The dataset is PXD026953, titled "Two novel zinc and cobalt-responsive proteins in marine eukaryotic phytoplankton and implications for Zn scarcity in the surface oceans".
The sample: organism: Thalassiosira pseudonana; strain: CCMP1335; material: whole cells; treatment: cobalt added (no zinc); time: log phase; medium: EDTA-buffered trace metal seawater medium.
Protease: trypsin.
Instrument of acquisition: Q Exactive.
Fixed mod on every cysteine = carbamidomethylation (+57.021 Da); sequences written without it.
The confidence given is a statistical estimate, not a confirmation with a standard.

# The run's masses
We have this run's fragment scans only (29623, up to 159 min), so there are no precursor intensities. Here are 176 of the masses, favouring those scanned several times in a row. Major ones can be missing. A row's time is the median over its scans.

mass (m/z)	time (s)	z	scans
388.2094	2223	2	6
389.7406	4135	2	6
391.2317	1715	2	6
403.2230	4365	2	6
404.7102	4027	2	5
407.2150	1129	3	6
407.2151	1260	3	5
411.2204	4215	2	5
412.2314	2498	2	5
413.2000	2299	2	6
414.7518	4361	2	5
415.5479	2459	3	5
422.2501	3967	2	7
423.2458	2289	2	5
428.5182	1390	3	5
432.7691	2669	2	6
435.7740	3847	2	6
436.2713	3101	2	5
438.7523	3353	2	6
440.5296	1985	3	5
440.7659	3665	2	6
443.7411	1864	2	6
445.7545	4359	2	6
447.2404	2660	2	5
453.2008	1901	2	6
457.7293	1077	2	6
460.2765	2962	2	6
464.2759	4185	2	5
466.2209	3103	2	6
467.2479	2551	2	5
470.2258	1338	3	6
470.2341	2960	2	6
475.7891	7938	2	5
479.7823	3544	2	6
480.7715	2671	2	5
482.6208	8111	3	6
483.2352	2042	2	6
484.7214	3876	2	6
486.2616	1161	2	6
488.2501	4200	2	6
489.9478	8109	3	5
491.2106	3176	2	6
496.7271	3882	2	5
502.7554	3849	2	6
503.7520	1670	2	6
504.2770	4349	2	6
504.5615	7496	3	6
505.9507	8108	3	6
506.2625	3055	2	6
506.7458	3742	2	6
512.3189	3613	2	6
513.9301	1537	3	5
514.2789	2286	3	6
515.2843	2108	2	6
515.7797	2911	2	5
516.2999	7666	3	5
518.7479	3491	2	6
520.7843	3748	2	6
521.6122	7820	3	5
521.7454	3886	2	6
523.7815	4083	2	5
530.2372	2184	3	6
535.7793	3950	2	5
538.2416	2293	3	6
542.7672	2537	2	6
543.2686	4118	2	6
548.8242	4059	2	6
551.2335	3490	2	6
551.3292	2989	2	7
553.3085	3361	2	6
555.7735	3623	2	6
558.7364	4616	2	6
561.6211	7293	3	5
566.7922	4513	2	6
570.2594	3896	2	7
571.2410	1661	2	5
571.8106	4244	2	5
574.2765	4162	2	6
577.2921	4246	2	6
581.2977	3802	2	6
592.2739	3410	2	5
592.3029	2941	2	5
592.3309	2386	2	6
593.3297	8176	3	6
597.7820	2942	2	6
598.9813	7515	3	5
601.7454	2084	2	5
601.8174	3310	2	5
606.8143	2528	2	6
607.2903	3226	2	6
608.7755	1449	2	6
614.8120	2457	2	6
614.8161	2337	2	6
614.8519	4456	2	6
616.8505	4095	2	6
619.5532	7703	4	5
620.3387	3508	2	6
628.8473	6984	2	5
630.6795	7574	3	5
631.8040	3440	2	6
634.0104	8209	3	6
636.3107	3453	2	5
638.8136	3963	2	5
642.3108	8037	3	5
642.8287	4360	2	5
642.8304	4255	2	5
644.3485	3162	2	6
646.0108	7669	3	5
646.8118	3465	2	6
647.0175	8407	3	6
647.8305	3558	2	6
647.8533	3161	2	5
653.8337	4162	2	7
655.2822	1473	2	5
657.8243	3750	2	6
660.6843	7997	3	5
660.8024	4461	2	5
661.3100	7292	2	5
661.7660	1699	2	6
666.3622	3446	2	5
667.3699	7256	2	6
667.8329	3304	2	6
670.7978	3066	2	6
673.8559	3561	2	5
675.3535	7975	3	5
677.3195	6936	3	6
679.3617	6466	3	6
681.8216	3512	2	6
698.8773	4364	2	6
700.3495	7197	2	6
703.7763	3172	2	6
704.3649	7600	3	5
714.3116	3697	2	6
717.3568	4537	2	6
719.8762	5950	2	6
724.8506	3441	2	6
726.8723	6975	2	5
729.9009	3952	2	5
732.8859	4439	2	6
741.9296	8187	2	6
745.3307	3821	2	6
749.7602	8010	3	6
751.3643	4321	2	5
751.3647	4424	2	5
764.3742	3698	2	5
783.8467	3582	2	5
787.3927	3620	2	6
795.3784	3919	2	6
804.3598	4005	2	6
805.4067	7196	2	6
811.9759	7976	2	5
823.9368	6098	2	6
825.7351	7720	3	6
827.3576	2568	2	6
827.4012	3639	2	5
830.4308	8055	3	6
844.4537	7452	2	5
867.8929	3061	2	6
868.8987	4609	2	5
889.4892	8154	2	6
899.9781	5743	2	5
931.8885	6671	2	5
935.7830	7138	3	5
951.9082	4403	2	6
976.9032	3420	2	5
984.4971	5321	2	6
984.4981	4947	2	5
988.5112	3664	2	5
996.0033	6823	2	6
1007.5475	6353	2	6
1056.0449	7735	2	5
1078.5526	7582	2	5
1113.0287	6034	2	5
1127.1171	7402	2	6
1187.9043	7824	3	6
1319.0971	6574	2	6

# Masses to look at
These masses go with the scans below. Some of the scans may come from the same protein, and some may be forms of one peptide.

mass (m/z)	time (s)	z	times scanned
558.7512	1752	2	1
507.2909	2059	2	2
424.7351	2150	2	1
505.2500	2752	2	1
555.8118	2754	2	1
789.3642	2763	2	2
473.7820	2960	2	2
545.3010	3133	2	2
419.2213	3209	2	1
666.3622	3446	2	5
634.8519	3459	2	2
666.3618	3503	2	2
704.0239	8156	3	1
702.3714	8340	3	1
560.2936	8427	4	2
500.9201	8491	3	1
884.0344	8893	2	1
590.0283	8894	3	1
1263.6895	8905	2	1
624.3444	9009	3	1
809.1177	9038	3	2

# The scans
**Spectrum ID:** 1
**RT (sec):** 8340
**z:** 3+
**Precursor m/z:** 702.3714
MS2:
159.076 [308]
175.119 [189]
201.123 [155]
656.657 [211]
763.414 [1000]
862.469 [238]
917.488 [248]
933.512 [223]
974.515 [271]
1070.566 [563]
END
Fragment annotation:
- y1, 175.119
- y6, 763.414
- y7, 862.469
- y8, 933.512
- y9, 1070.566
- y16++, 917.488
- b2, 159.076
- internal LS, 201.123
Putative peptide: SALSDATYIIHAVPVQYTR (high)

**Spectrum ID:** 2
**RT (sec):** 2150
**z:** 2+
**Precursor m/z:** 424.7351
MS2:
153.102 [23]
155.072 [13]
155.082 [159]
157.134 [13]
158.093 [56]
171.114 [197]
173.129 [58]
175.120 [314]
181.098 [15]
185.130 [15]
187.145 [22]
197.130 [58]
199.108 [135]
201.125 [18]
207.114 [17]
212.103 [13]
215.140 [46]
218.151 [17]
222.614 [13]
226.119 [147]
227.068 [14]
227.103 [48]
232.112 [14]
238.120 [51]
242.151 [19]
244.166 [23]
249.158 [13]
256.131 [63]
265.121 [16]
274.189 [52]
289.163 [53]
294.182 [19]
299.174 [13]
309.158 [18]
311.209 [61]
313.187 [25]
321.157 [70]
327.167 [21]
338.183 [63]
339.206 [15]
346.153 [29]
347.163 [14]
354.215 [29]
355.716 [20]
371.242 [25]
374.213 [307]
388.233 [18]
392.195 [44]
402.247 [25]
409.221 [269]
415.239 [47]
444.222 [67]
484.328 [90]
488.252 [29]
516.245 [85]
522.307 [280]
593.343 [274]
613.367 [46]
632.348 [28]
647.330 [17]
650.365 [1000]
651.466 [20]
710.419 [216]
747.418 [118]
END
Fragment annotation:
- y1, 175.120
- y2, 338.183
- y3, 409.221
- y4, 522.307
- y5, 593.343
- y6, 650.365
- y7, 747.418
- y7++, 374.213
- b2, 199.108
- b3, 256.131
- b4, 327.167
- y1-NH3, 158.093
- y2-NH3, 321.157
- y3-NH3, 392.195
- b2-H2O, 181.098
- b3-H2O, 238.120
- b4-H2O, 309.158
- a2, 171.114
- a4, 299.174
- internal PG, 155.082
- internal AI-CO, 157.134
- internal AI, 185.130
- internal PGA, 226.119
- internal GAI, 242.151
- internal GAIA, 313.187
- internal PGAI, 339.206
Putative peptide: TPGAIAYR (very high)

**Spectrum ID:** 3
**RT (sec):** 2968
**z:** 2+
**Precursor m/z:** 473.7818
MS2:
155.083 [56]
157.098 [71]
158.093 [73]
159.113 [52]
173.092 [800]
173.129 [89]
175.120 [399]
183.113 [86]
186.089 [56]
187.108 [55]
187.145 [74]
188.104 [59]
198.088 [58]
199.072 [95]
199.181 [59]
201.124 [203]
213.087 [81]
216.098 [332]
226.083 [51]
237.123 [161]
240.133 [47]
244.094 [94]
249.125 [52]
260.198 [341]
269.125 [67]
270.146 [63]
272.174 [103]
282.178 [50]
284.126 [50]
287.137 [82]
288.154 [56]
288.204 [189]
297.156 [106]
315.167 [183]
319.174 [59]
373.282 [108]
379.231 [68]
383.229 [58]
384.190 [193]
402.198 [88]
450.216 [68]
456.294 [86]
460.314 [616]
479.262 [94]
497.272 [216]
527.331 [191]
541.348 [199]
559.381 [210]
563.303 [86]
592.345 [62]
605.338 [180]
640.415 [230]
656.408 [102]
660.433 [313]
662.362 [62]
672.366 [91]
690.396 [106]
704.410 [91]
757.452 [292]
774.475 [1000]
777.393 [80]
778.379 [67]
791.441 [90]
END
Fragment annotation:
- y2, 260.198
- y3, 373.282
- y4, 460.314
- y5, 559.381
- y6, 660.433
- y7, 774.475
- b2, 173.092
- b3, 287.137
- y7-NH3, 757.452
- y7-NH3++, 379.231
- b2-H2O, 155.083
- b3-H2O, 269.125
- internal AN-CO, 158.093
- internal VS-CO, 159.113
- internal TV-CO, 173.129
- internal TV-H2O, 183.113
- internal AN, 186.089
- internal VS, 187.108
- internal NT-CO, 188.104
- internal NT-H2O, 198.088
- internal TV, 201.124
- internal NT, 216.098
- internal TVS-H2O, 270.146
- internal TVS, 288.154
- internal NTV-H2O, 297.156
- internal NTV, 315.167
- internal NTVS, 402.198
Putative peptide: TANTVSLIK (very high)

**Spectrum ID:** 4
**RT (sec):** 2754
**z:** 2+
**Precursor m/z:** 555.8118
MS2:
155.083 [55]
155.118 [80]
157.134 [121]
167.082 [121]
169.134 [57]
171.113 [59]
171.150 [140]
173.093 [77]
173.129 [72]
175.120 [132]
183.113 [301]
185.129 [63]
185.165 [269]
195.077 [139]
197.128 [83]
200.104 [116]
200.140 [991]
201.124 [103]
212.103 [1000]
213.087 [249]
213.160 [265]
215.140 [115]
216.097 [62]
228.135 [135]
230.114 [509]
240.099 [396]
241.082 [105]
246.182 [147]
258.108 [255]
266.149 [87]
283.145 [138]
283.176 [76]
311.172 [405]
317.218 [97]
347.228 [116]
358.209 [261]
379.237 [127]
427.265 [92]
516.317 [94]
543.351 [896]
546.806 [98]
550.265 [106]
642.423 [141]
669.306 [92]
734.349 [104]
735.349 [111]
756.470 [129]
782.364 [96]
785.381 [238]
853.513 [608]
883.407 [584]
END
Fragment annotation:
- y2, 246.182
- y3, 347.228
- y5, 543.351
- y6, 642.423
- y7, 756.470
- y8, 853.513
- y8++, 427.265
- b2, 258.108
- b2-H2O, 240.099
- b2-NH3, 241.082
- b5-H2O, 550.265
- a2, 230.114
- p-H2O++, 546.806
- internal PNV, 311.172
Putative peptide: QEPNVPVTVK (very high)

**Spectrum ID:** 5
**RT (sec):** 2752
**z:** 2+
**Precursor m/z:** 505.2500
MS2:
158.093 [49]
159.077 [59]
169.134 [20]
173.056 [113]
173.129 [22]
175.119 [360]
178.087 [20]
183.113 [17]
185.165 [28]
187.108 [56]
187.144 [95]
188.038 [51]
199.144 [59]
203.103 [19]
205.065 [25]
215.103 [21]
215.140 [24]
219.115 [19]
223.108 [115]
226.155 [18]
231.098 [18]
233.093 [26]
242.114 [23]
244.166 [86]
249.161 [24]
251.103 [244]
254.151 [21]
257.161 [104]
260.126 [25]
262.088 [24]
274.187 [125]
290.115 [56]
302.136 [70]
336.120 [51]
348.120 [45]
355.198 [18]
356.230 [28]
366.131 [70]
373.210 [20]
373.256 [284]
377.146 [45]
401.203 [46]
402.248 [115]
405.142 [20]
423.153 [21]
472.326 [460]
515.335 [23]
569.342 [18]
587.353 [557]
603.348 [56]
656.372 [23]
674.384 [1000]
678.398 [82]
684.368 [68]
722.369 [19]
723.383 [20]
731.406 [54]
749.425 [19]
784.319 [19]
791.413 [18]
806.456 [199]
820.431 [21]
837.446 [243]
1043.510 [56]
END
Fragment annotation:
- y1, 175.119
- y2, 274.187
- y3, 373.256
- y4, 472.326
- y5, 587.353
- y6, 674.384
- y7, 837.446
- b2, 173.056
- b3, 336.120
- b4, 423.153
- y1-NH3, 158.093
- y2-NH3, 257.161
- y3-NH3, 356.230
- y5-H2O, 569.342
- y6-H2O, 656.372
- b4-H2O, 405.142
- internal DV-CO, 187.108
- internal VV, 199.144
- internal DV, 215.103
- internal YS-CO, 223.108
- internal YS-H2O, 233.093
- internal YS, 251.103
- internal SDV, 302.136
- internal DYS-H2O, 348.120
- internal DYS, 366.131
- internal SDVV, 401.203
Putative peptide: GDYSDVVVR (very high)
Apparently also in the isolation window: TGTIVTEEDAHTIK, 3+, precursor 505.59. Ions: b2 159.077, b3 260.126, b4 373.210, y6 684.368, y9 1043.510

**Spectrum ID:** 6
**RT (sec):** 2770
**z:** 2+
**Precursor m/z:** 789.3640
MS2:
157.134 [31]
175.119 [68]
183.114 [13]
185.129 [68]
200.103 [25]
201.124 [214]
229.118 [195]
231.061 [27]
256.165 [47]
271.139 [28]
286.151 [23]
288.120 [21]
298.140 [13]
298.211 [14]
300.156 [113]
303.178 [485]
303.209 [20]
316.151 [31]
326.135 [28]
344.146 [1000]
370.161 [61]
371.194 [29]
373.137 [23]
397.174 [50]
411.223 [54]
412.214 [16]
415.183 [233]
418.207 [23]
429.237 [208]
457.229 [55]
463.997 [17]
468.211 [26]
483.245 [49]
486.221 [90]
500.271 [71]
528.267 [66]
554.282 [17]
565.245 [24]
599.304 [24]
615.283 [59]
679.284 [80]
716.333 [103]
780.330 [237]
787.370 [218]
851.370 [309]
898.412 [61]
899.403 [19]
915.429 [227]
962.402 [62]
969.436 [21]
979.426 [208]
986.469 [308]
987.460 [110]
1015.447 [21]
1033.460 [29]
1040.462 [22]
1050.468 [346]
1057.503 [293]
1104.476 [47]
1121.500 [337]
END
Fragment annotation:
- y1, 175.119
- y2, 303.178
- y3, 418.207
- y4, 565.245
- y5, 679.284
- y6, 780.330
- y7, 851.370
- y8, 979.426
- y9, 1050.468
- y10, 1121.500
- b2, 229.118
- b3, 344.146
- b4, 457.229
- b5, 528.267
- b6, 599.304
- y2-NH3, 286.151
- y5-CH4SO, 615.283
- y6-CH4SO, 716.333
- y7-CH4SO, 787.370
- y8-CH4SO, 915.429
- y8-NH3, 962.402
- y9-CH4SO, 986.469
- y10-CH4SO, 1057.503
- y10-NH3, 1104.476
- b3-H2O, 326.135
- a2, 201.124
- a3, 316.151
- a4, 429.237
- a5, 500.271
- internal IA-CO, 157.134
- internal IA, 185.129
- internal AQ, 200.103
- internal DD, 231.061
- internal IAA, 256.165
- internal AAQ, 271.139
- internal DIA, 300.156
- internal DIAA, 371.194
- internal DDIA, 415.183
Putative peptide: LDDIAAQATNM[Oxidation]DQR (very high)

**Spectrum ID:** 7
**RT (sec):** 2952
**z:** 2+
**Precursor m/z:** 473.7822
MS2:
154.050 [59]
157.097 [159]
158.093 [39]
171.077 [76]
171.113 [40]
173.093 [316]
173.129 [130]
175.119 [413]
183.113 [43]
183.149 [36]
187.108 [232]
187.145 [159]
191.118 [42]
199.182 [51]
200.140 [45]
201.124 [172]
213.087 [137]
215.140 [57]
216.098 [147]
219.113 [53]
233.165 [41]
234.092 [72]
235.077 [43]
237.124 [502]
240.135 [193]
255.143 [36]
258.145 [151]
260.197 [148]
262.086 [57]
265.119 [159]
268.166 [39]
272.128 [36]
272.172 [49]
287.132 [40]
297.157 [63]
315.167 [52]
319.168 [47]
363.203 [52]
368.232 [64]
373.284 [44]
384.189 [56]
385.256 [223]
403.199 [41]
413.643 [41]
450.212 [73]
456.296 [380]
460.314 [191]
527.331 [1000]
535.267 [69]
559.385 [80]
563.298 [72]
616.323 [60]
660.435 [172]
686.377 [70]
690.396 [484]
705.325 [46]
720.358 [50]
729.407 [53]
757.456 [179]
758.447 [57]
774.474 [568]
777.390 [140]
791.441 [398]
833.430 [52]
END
The same precursor as scan 3 and at about the same time. Recurring here: that scan's b2, b3, y2, y3, y4, y5, y6 and y7.
Fragment annotation:
- y2, 260.197
- y3, 373.284
- y4, 460.314
- y5, 559.385
- y6, 660.435
- y7, 774.474
- b2, 173.093
- b3, 287.132
- y7-NH3, 757.456
Putative peptide: TANTVSLIK (very high)

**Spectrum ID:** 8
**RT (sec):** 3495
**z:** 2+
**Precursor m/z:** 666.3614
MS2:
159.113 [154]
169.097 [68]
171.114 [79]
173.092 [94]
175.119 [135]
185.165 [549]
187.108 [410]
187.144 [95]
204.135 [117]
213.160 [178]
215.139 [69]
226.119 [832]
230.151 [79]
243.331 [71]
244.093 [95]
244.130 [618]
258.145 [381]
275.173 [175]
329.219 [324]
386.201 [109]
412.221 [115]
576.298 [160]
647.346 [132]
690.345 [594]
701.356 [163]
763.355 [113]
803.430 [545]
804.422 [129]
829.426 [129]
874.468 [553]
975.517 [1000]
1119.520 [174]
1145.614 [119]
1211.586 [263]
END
Fragment annotation:
- y2, 275.173
- y5, 576.298
- y6, 690.345
- y7, 803.430
- y8, 874.468
- y9, 975.517
- y11, 1145.614
- b2, 187.108
- b3, 244.130
- y2-NH3, 258.145
- y3-H2O, 386.201
- b2-H2O, 169.097
- b3-H2O, 226.119
- a2, 159.113
- internal GL, 171.114
- internal TA, 173.092
- internal LT-CO, 187.144
- internal LT, 215.139
Putative peptide: VSGLTALNTAEQK (very high)

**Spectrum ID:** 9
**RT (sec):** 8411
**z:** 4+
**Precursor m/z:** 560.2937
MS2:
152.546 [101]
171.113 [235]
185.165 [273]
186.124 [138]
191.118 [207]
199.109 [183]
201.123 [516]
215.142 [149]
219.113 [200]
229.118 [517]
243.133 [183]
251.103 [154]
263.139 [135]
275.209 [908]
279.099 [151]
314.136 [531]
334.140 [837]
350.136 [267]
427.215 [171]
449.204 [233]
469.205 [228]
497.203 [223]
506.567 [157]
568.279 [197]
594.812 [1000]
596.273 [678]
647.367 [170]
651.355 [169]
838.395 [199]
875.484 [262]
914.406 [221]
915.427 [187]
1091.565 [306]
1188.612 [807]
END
Fragment annotation:
- y2, 275.209
- y5, 647.367
- y7, 875.484
- y9, 1091.565
- y10, 1188.612
- y10++, 594.812
- y11++, 651.355
- b2, 219.113
- b3, 334.140
- b4, 497.203
- b5, 596.273
- b7, 838.395
- a2, 191.118
- a4, 469.205
- a5, 568.279
- internal PT-CO, 171.113
- internal PT, 199.109
- internal EV-CO, 201.123
- internal EV, 229.118
- internal IE, 243.133
- internal DY-CO, 251.103
- internal YV, 263.139
- internal DY, 279.099
- internal PTD, 314.136
- internal ADY, 350.136
- internal ADYV, 449.204
Putative peptide: FADYVIEVLPTDLDKEDKK (very high)

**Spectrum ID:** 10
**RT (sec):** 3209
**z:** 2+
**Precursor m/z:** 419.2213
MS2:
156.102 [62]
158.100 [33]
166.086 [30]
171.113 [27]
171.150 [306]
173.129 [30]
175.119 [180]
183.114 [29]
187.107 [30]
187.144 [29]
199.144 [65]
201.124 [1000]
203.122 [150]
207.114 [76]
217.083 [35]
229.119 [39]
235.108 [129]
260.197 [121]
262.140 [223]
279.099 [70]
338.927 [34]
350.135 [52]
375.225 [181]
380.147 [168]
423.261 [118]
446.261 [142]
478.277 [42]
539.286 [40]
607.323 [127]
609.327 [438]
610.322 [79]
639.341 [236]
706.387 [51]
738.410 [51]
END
Fragment annotation:
- y2, 262.140
- y3, 375.225
- y4, 446.261
- y5, 609.327
- b2, 229.119
- a2, 201.124
- internal YA-CO, 207.114
- internal YA, 235.108
Putative peptide: DIYALDK (low)

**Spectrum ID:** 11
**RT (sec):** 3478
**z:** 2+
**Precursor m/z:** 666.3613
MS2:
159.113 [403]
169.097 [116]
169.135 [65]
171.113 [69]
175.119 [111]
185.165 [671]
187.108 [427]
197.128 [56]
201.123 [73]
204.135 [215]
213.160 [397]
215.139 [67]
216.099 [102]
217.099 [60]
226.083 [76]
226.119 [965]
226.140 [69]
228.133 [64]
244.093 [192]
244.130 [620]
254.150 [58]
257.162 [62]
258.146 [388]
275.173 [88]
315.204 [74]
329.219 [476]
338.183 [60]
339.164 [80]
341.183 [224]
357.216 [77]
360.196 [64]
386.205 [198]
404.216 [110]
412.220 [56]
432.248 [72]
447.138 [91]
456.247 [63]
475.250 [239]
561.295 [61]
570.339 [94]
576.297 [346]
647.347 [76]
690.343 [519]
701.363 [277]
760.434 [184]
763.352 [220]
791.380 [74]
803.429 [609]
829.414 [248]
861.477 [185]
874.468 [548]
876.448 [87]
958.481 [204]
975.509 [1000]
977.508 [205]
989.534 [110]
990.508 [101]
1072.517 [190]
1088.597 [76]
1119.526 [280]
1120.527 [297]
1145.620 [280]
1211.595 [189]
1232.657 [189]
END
The same precursor as scan 8 and at about the same time. Shared peaks include that scan's b3, y2, y5, y6, y7, y8, y9 and y11.
Fragment annotation:
- y2, 275.173
- y3, 404.216
- y4, 475.250
- y5, 576.297
- y6, 690.343
- y7, 803.429
- y8, 874.468
- y9, 975.509
- y10, 1088.597
- y11, 1145.620
- y12, 1232.657
- b2, 187.108
- b3, 244.130
- b4, 357.216
- y2-H2O, 257.162
- y2-NH3, 258.146
- y3-H2O, 386.205
- y9-NH3, 958.481
- b2-H2O, 169.097
- b3-H2O, 226.119
- a2, 159.113
- a4, 329.219
- internal GL, 171.113
- internal LT-H2O, 197.128
- internal LT, 215.139
- internal NT, 216.099
- internal LN, 228.133
Putative peptide: VSGLTALNTAEQK (very high)

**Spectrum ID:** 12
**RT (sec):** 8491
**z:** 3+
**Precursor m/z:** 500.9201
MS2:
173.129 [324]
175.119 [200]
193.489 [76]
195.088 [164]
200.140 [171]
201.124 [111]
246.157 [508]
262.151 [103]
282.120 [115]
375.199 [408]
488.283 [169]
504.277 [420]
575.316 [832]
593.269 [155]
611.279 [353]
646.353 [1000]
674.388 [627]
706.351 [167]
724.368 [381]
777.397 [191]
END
Fragment annotation:
- y1, 175.119
- y2, 246.157
- y3, 375.199
- y4, 488.283
- y5, 575.316
- y6, 646.353
- y7, 777.397
- b2, 195.088
- b3, 282.120
- b6, 611.279
- b7, 724.368
- b6-H2O, 593.269
- b7-H2O, 706.351
- internal SL-CO, 173.129
- internal SL, 201.124
Putative peptide: GHSLESIMASIEAR (very high)

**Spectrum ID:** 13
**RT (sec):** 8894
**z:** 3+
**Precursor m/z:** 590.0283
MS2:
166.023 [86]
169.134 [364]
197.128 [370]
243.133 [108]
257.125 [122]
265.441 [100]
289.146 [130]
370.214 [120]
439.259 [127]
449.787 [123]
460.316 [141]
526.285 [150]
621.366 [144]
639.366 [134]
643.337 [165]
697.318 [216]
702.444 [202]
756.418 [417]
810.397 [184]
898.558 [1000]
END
Fragment annotation:
- y4, 460.316
- y6, 702.444
- y8, 898.558
- y8++, 449.787
- b6, 643.337
- b7, 756.418
- internal PV-CO, 169.134
- internal PV, 197.128
- internal LE, 243.133
- internal QQ, 257.125
- internal PVLE, 439.259
- internal PVLES, 526.285
Putative peptide: VSSIQQLIPVLESIIK as its M+1 isotope (high)

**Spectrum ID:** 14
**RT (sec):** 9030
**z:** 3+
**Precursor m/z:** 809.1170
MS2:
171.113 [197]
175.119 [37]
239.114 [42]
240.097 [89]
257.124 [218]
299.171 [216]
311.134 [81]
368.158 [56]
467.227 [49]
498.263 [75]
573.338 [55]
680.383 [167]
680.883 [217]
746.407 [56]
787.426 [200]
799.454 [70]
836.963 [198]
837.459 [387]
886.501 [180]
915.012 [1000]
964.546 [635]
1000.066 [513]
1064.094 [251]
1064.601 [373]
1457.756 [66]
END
Fragment annotation:
- y1, 175.119
- y5, 573.338
- y12++, 680.383
- y14++, 787.426
- y15++, 836.963
- y16++, 886.501
- y17++, 915.012
- y18++, 964.546
- y19++, 1000.066
- y20++, 1064.094
- b2, 171.113
- b3, 299.171
- b5, 498.263
- y13-NH3, 1457.756
- internal QQ, 257.124
- y12++ isotope, 680.883
- y15++ isotope, 837.459
- y20++ isotope, 1064.601
Putative peptide: GIQQAVGVVVDTLESISRPITSR (very high)

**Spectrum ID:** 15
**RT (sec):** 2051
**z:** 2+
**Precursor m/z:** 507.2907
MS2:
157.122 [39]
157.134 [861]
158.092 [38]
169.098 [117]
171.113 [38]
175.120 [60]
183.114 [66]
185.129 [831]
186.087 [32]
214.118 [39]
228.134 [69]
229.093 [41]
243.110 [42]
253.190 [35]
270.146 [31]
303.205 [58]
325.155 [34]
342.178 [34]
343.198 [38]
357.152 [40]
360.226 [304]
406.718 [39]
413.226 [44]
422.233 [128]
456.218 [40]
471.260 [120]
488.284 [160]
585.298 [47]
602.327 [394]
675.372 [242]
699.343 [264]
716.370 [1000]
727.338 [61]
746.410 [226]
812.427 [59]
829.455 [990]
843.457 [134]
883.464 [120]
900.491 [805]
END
Fragment annotation:
- y3, 303.205
- y4, 360.226
- y5, 488.284
- y6, 602.327
- y7, 716.370
- y8, 829.455
- y9, 900.491
- b2, 185.129
- y4-NH3, 343.198
- y5-NH3, 471.260
- y6-NH3, 585.298
- y7-NH3, 699.343
- y8-NH3, 812.427
- y8-NH3++, 406.718
- y9-NH3, 883.464
- a2, 157.134
- internal QG-CO, 158.092
- internal QG, 186.087
- internal GGV, 214.118
- internal LN, 228.134
- internal NN, 229.093
- internal NQ, 243.110
- internal LNN, 342.178
- internal NNQ, 357.152
Putative peptide: IALNNQGGVK (very high)

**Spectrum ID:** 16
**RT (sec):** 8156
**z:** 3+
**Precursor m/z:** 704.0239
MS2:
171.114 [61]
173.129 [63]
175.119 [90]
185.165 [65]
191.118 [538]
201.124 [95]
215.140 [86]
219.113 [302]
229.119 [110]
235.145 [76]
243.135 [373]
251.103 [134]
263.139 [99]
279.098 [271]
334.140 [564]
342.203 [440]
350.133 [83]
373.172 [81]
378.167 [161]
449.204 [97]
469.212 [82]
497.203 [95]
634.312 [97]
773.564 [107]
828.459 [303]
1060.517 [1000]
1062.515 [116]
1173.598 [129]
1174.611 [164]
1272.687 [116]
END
Compared with scan 9, the neutral mass is about 128.10 Da lighter. The peaks in common include that scan's b2, b3 and b4. Moved by the same mass: that scan's y10 to 1060.517 (y9 here).
Fragment annotation:
- y5, 634.312
- y9, 1060.517
- y10, 1173.598
- y11, 1272.687
- b2, 219.113
- b3, 334.140
- b4, 497.203
- y3-H2O, 373.172
- a2, 191.118
- a4, 469.212
- internal EV-CO, 201.124
- internal IE-CO, 215.140
- internal EV, 229.119
- internal YV-CO, 235.145
- internal IE, 243.135
- internal DY-CO, 251.103
- internal YV, 263.139
- internal DY, 279.098
- internal VIE, 342.203
- internal ADY, 350.133
- internal DYV, 378.167
- internal ADYV, 449.204
- y10 isotope, 1174.611
Putative peptide: FADYVIEVLPTDLDKEDK (high)

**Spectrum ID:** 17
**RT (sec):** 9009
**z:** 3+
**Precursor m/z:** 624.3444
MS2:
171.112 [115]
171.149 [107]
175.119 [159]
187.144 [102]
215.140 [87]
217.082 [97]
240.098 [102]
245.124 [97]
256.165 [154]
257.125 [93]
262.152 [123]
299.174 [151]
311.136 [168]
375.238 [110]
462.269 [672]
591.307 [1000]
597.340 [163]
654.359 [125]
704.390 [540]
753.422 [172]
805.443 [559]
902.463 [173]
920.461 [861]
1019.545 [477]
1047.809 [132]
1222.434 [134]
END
Compared with scan 14, the neutral mass is about 554.32 Da lighter. Shared peaks include that scan's b2, b3 and y1.
Fragment annotation:
- y1, 175.119
- y2, 262.152
- y3, 375.238
- y4, 462.269
- y5, 591.307
- y6, 704.390
- y7, 805.443
- y8, 920.461
- y9, 1019.545
- b2, 171.112
- b3, 299.174
- b6, 597.340
- b7, 654.359
- b8, 753.422
- y2-NH3, 245.124
- y8-H2O, 902.463
- internal TL-CO, 187.144
- internal TL, 215.140
- internal DT, 217.082
- internal VGV, 256.165
- internal QQ, 257.125
Putative peptide: GIQQAVGVVVDTLESISR (very high)

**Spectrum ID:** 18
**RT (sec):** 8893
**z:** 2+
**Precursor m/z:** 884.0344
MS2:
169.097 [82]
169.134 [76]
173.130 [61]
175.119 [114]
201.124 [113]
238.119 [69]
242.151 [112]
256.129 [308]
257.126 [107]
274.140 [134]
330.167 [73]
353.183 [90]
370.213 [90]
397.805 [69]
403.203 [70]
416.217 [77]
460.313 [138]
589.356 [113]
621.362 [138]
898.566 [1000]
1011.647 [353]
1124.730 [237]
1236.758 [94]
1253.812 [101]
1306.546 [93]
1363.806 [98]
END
Fragment annotation:
- y4, 460.313
- y5, 589.356
- y8, 898.566
- y9, 1011.647
- y10, 1124.730
- b3, 274.140
- b2-H2O, 169.097
- b3-H2O, 256.129
- internal SI-CO, 173.130
- internal SI, 201.124
- internal IQ, 242.151
- internal QQ, 257.126
- internal LES, 330.167
- internal SSIQ, 416.217
Putative peptide: VSSIQQLIPVLESIIK (high)

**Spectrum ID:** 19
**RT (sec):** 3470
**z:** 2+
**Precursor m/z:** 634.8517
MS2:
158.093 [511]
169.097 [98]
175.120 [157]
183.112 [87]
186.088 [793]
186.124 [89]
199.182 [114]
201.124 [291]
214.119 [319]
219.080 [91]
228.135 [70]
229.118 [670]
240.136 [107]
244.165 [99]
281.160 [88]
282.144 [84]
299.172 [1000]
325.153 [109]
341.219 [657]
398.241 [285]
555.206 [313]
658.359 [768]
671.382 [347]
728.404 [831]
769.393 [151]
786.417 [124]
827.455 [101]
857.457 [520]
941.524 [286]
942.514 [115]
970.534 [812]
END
Fragment annotation:
- y2, 244.165
- y3, 341.219
- y4, 398.241
- y6, 658.359
- y7, 786.417
- y8, 857.457
- y9, 970.534
- b2, 186.088
- b3, 299.172
- y7-NH3, 769.393
- b3-H2O, 281.160
- b3-NH3, 282.144
- a2, 158.093
Putative peptide: NAIIAQPYGPPK (very high)

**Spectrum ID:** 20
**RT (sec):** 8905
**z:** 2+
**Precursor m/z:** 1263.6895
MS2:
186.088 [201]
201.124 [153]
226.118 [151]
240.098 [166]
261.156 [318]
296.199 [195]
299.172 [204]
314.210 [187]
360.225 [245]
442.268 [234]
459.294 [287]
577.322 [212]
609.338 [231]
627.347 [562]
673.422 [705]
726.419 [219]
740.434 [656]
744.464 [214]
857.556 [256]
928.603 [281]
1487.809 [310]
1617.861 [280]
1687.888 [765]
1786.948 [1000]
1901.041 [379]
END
Fragment annotation:
- y2, 261.156
- y3, 360.225
- y4, 459.294
- y6, 673.422
- y7, 744.464
- y8, 857.556
- y14, 1487.809
- y16, 1687.888
- y17, 1786.948
- b2, 186.088
- b6, 627.347
- b7, 740.434
- y4-NH3, 442.268
- b6-H2O, 609.338
- internal SL, 201.124
- internal SLL-H2O, 296.199
- internal SLL, 314.210
Putative peptide: GQQSLLIVAEDVESEALATLVVNK (high)

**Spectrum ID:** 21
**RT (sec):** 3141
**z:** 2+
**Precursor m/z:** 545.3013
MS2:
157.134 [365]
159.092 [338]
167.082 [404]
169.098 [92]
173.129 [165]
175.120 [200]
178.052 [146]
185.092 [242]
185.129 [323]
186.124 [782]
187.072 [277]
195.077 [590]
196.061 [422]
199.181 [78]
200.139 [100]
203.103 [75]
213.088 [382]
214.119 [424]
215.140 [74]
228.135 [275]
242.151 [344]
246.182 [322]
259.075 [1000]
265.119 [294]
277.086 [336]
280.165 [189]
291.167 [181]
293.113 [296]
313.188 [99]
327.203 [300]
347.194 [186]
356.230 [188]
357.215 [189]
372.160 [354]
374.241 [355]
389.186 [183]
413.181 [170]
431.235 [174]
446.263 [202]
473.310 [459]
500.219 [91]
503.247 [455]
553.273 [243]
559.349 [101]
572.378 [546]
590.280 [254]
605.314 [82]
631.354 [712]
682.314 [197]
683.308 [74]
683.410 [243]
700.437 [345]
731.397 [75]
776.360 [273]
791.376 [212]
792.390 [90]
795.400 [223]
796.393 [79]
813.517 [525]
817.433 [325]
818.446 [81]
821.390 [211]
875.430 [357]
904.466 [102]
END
Fragment annotation:
- y2, 246.182
- y3, 374.241
- y4, 473.310
- y5, 572.378
- y6, 700.437
- y7, 813.517
- b2, 277.086
- y3-H2O, 356.230
- y3-NH3, 357.215
- y6-NH3, 683.410
- b2-CH4SO, 213.088
- b2-H2O, 259.075
- b3-H2O, 372.160
- b4-H2O, 500.219
- internal QVV, 327.203
- internal M[Oxidation]LQ, 389.186
Putative peptide: EM[Oxidation]LQVVQVK (very high)
Apparently also in the isolation window: NVVWSPDGSK, 2+, precursor 544.77. Ions: b2 214.119, y3 291.167, b3 313.188, y5 503.247, y6 590.280, y7 776.360, y8 875.430

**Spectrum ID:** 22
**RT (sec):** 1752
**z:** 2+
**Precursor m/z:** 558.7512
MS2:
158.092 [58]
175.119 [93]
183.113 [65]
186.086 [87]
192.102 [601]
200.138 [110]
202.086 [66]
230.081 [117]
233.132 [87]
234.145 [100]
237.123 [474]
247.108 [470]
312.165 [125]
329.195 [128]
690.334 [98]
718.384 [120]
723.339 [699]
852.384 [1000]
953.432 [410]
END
Fragment annotation:
- y1, 175.119
- y3, 329.195
- y7, 723.339
- y8, 852.384
- y9, 953.432
- y1-NH3, 158.092
- y3-NH3, 312.165
- b2-H2O, 247.108
- a2, 237.123
Putative peptide: YTEGSSYGPR (very high)

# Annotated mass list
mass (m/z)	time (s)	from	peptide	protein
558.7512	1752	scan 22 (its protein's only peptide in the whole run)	YTEGSSYGPR	Prolyl 4-hydroxylase alpha subunit domain-containing protein (B8BVG2) (rests on one peptide)
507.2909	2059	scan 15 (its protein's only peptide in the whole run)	IALNNQGGVK	Succinate dehydrogenase [ubiquinone] cytochrome b small subunit (B8C3G4) (rests on one peptide)
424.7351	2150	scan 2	TPGAIAYR	VTC domain-containing protein (B8CGM0)
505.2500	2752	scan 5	GDYSDVVVR	VTC domain-containing protein (B8CGM0)
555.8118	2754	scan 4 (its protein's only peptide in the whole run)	QEPNVPVTVK	Acireductone dioxygenase (B8CCB2) (rests on one peptide)
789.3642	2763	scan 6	LDDIAAQATNM[Oxidation]DQR	HSP60
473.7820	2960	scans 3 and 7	TANTVSLIK	VTC domain-containing protein (B8CGM0)
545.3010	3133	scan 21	EM[Oxidation]LQVVQVK	VTC domain-containing protein (B8CGM0)
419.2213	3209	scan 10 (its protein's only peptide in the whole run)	DIYALDK (uncertain)	Uncharacterized protein (B8BXF3), if the peptide is right (rests on one peptide)
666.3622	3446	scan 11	VSGLTALNTAEQK	PRK1
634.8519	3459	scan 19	NAIIAQPYGPPK	HSP60
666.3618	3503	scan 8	VSGLTALNTAEQK	PRK1
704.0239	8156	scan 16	FADYVIEVLPTDLDKEDK	PRK1
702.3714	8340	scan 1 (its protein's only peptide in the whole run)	SALSDATYIIHAVPVQYTR	Glycerol-3-phosphate dehydrogenase [NAD(+)] (B8BQG6) (rests on one peptide)
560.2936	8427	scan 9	FADYVIEVLPTDLDKEDKK	PRK1
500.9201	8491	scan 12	GHSLESIMASIEAR	PRK1
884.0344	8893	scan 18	VSSIQQLIPVLESIIK	HSP60
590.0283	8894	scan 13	VSSIQQLIPVLESIIK as its M+1 isotope	HSP60
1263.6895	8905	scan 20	GQQSLLIVAEDVESEALATLVVNK	HSP60
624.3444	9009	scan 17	GIQQAVGVVVDTLESISR	HSP60
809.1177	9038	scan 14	GIQQAVGVVVDTLESISRPITSR	HSP60

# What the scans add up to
- Scans 2, 3, 5, 7 and 21: 4 peptides of VTC domain-containing protein (THAPSDRAFT_43150, B8CGM0, Thalassiosira pseudonana). These scans cover residues 35-43, 129-136, 213-221 and 398-406 of its 589 residues.
- Scans 6, 13, 14, 17, 18, 19 and 20: 6 peptides of Mitochondrial chaperonin (HSP60, B5YLQ5, Thalassiosira pseudonana). These scans cover residues 38-49, 120-142, 228-267 and 427-440 of its 557 residues.
- Scans 8, 9, 11, 12 and 16: 4 peptides of Phosphoribulokinase (PRK1, B8BZ40, Thalassiosira pseudonana). These scans cover residues 107-119, 203-216 and 230-248 of its 389 residues.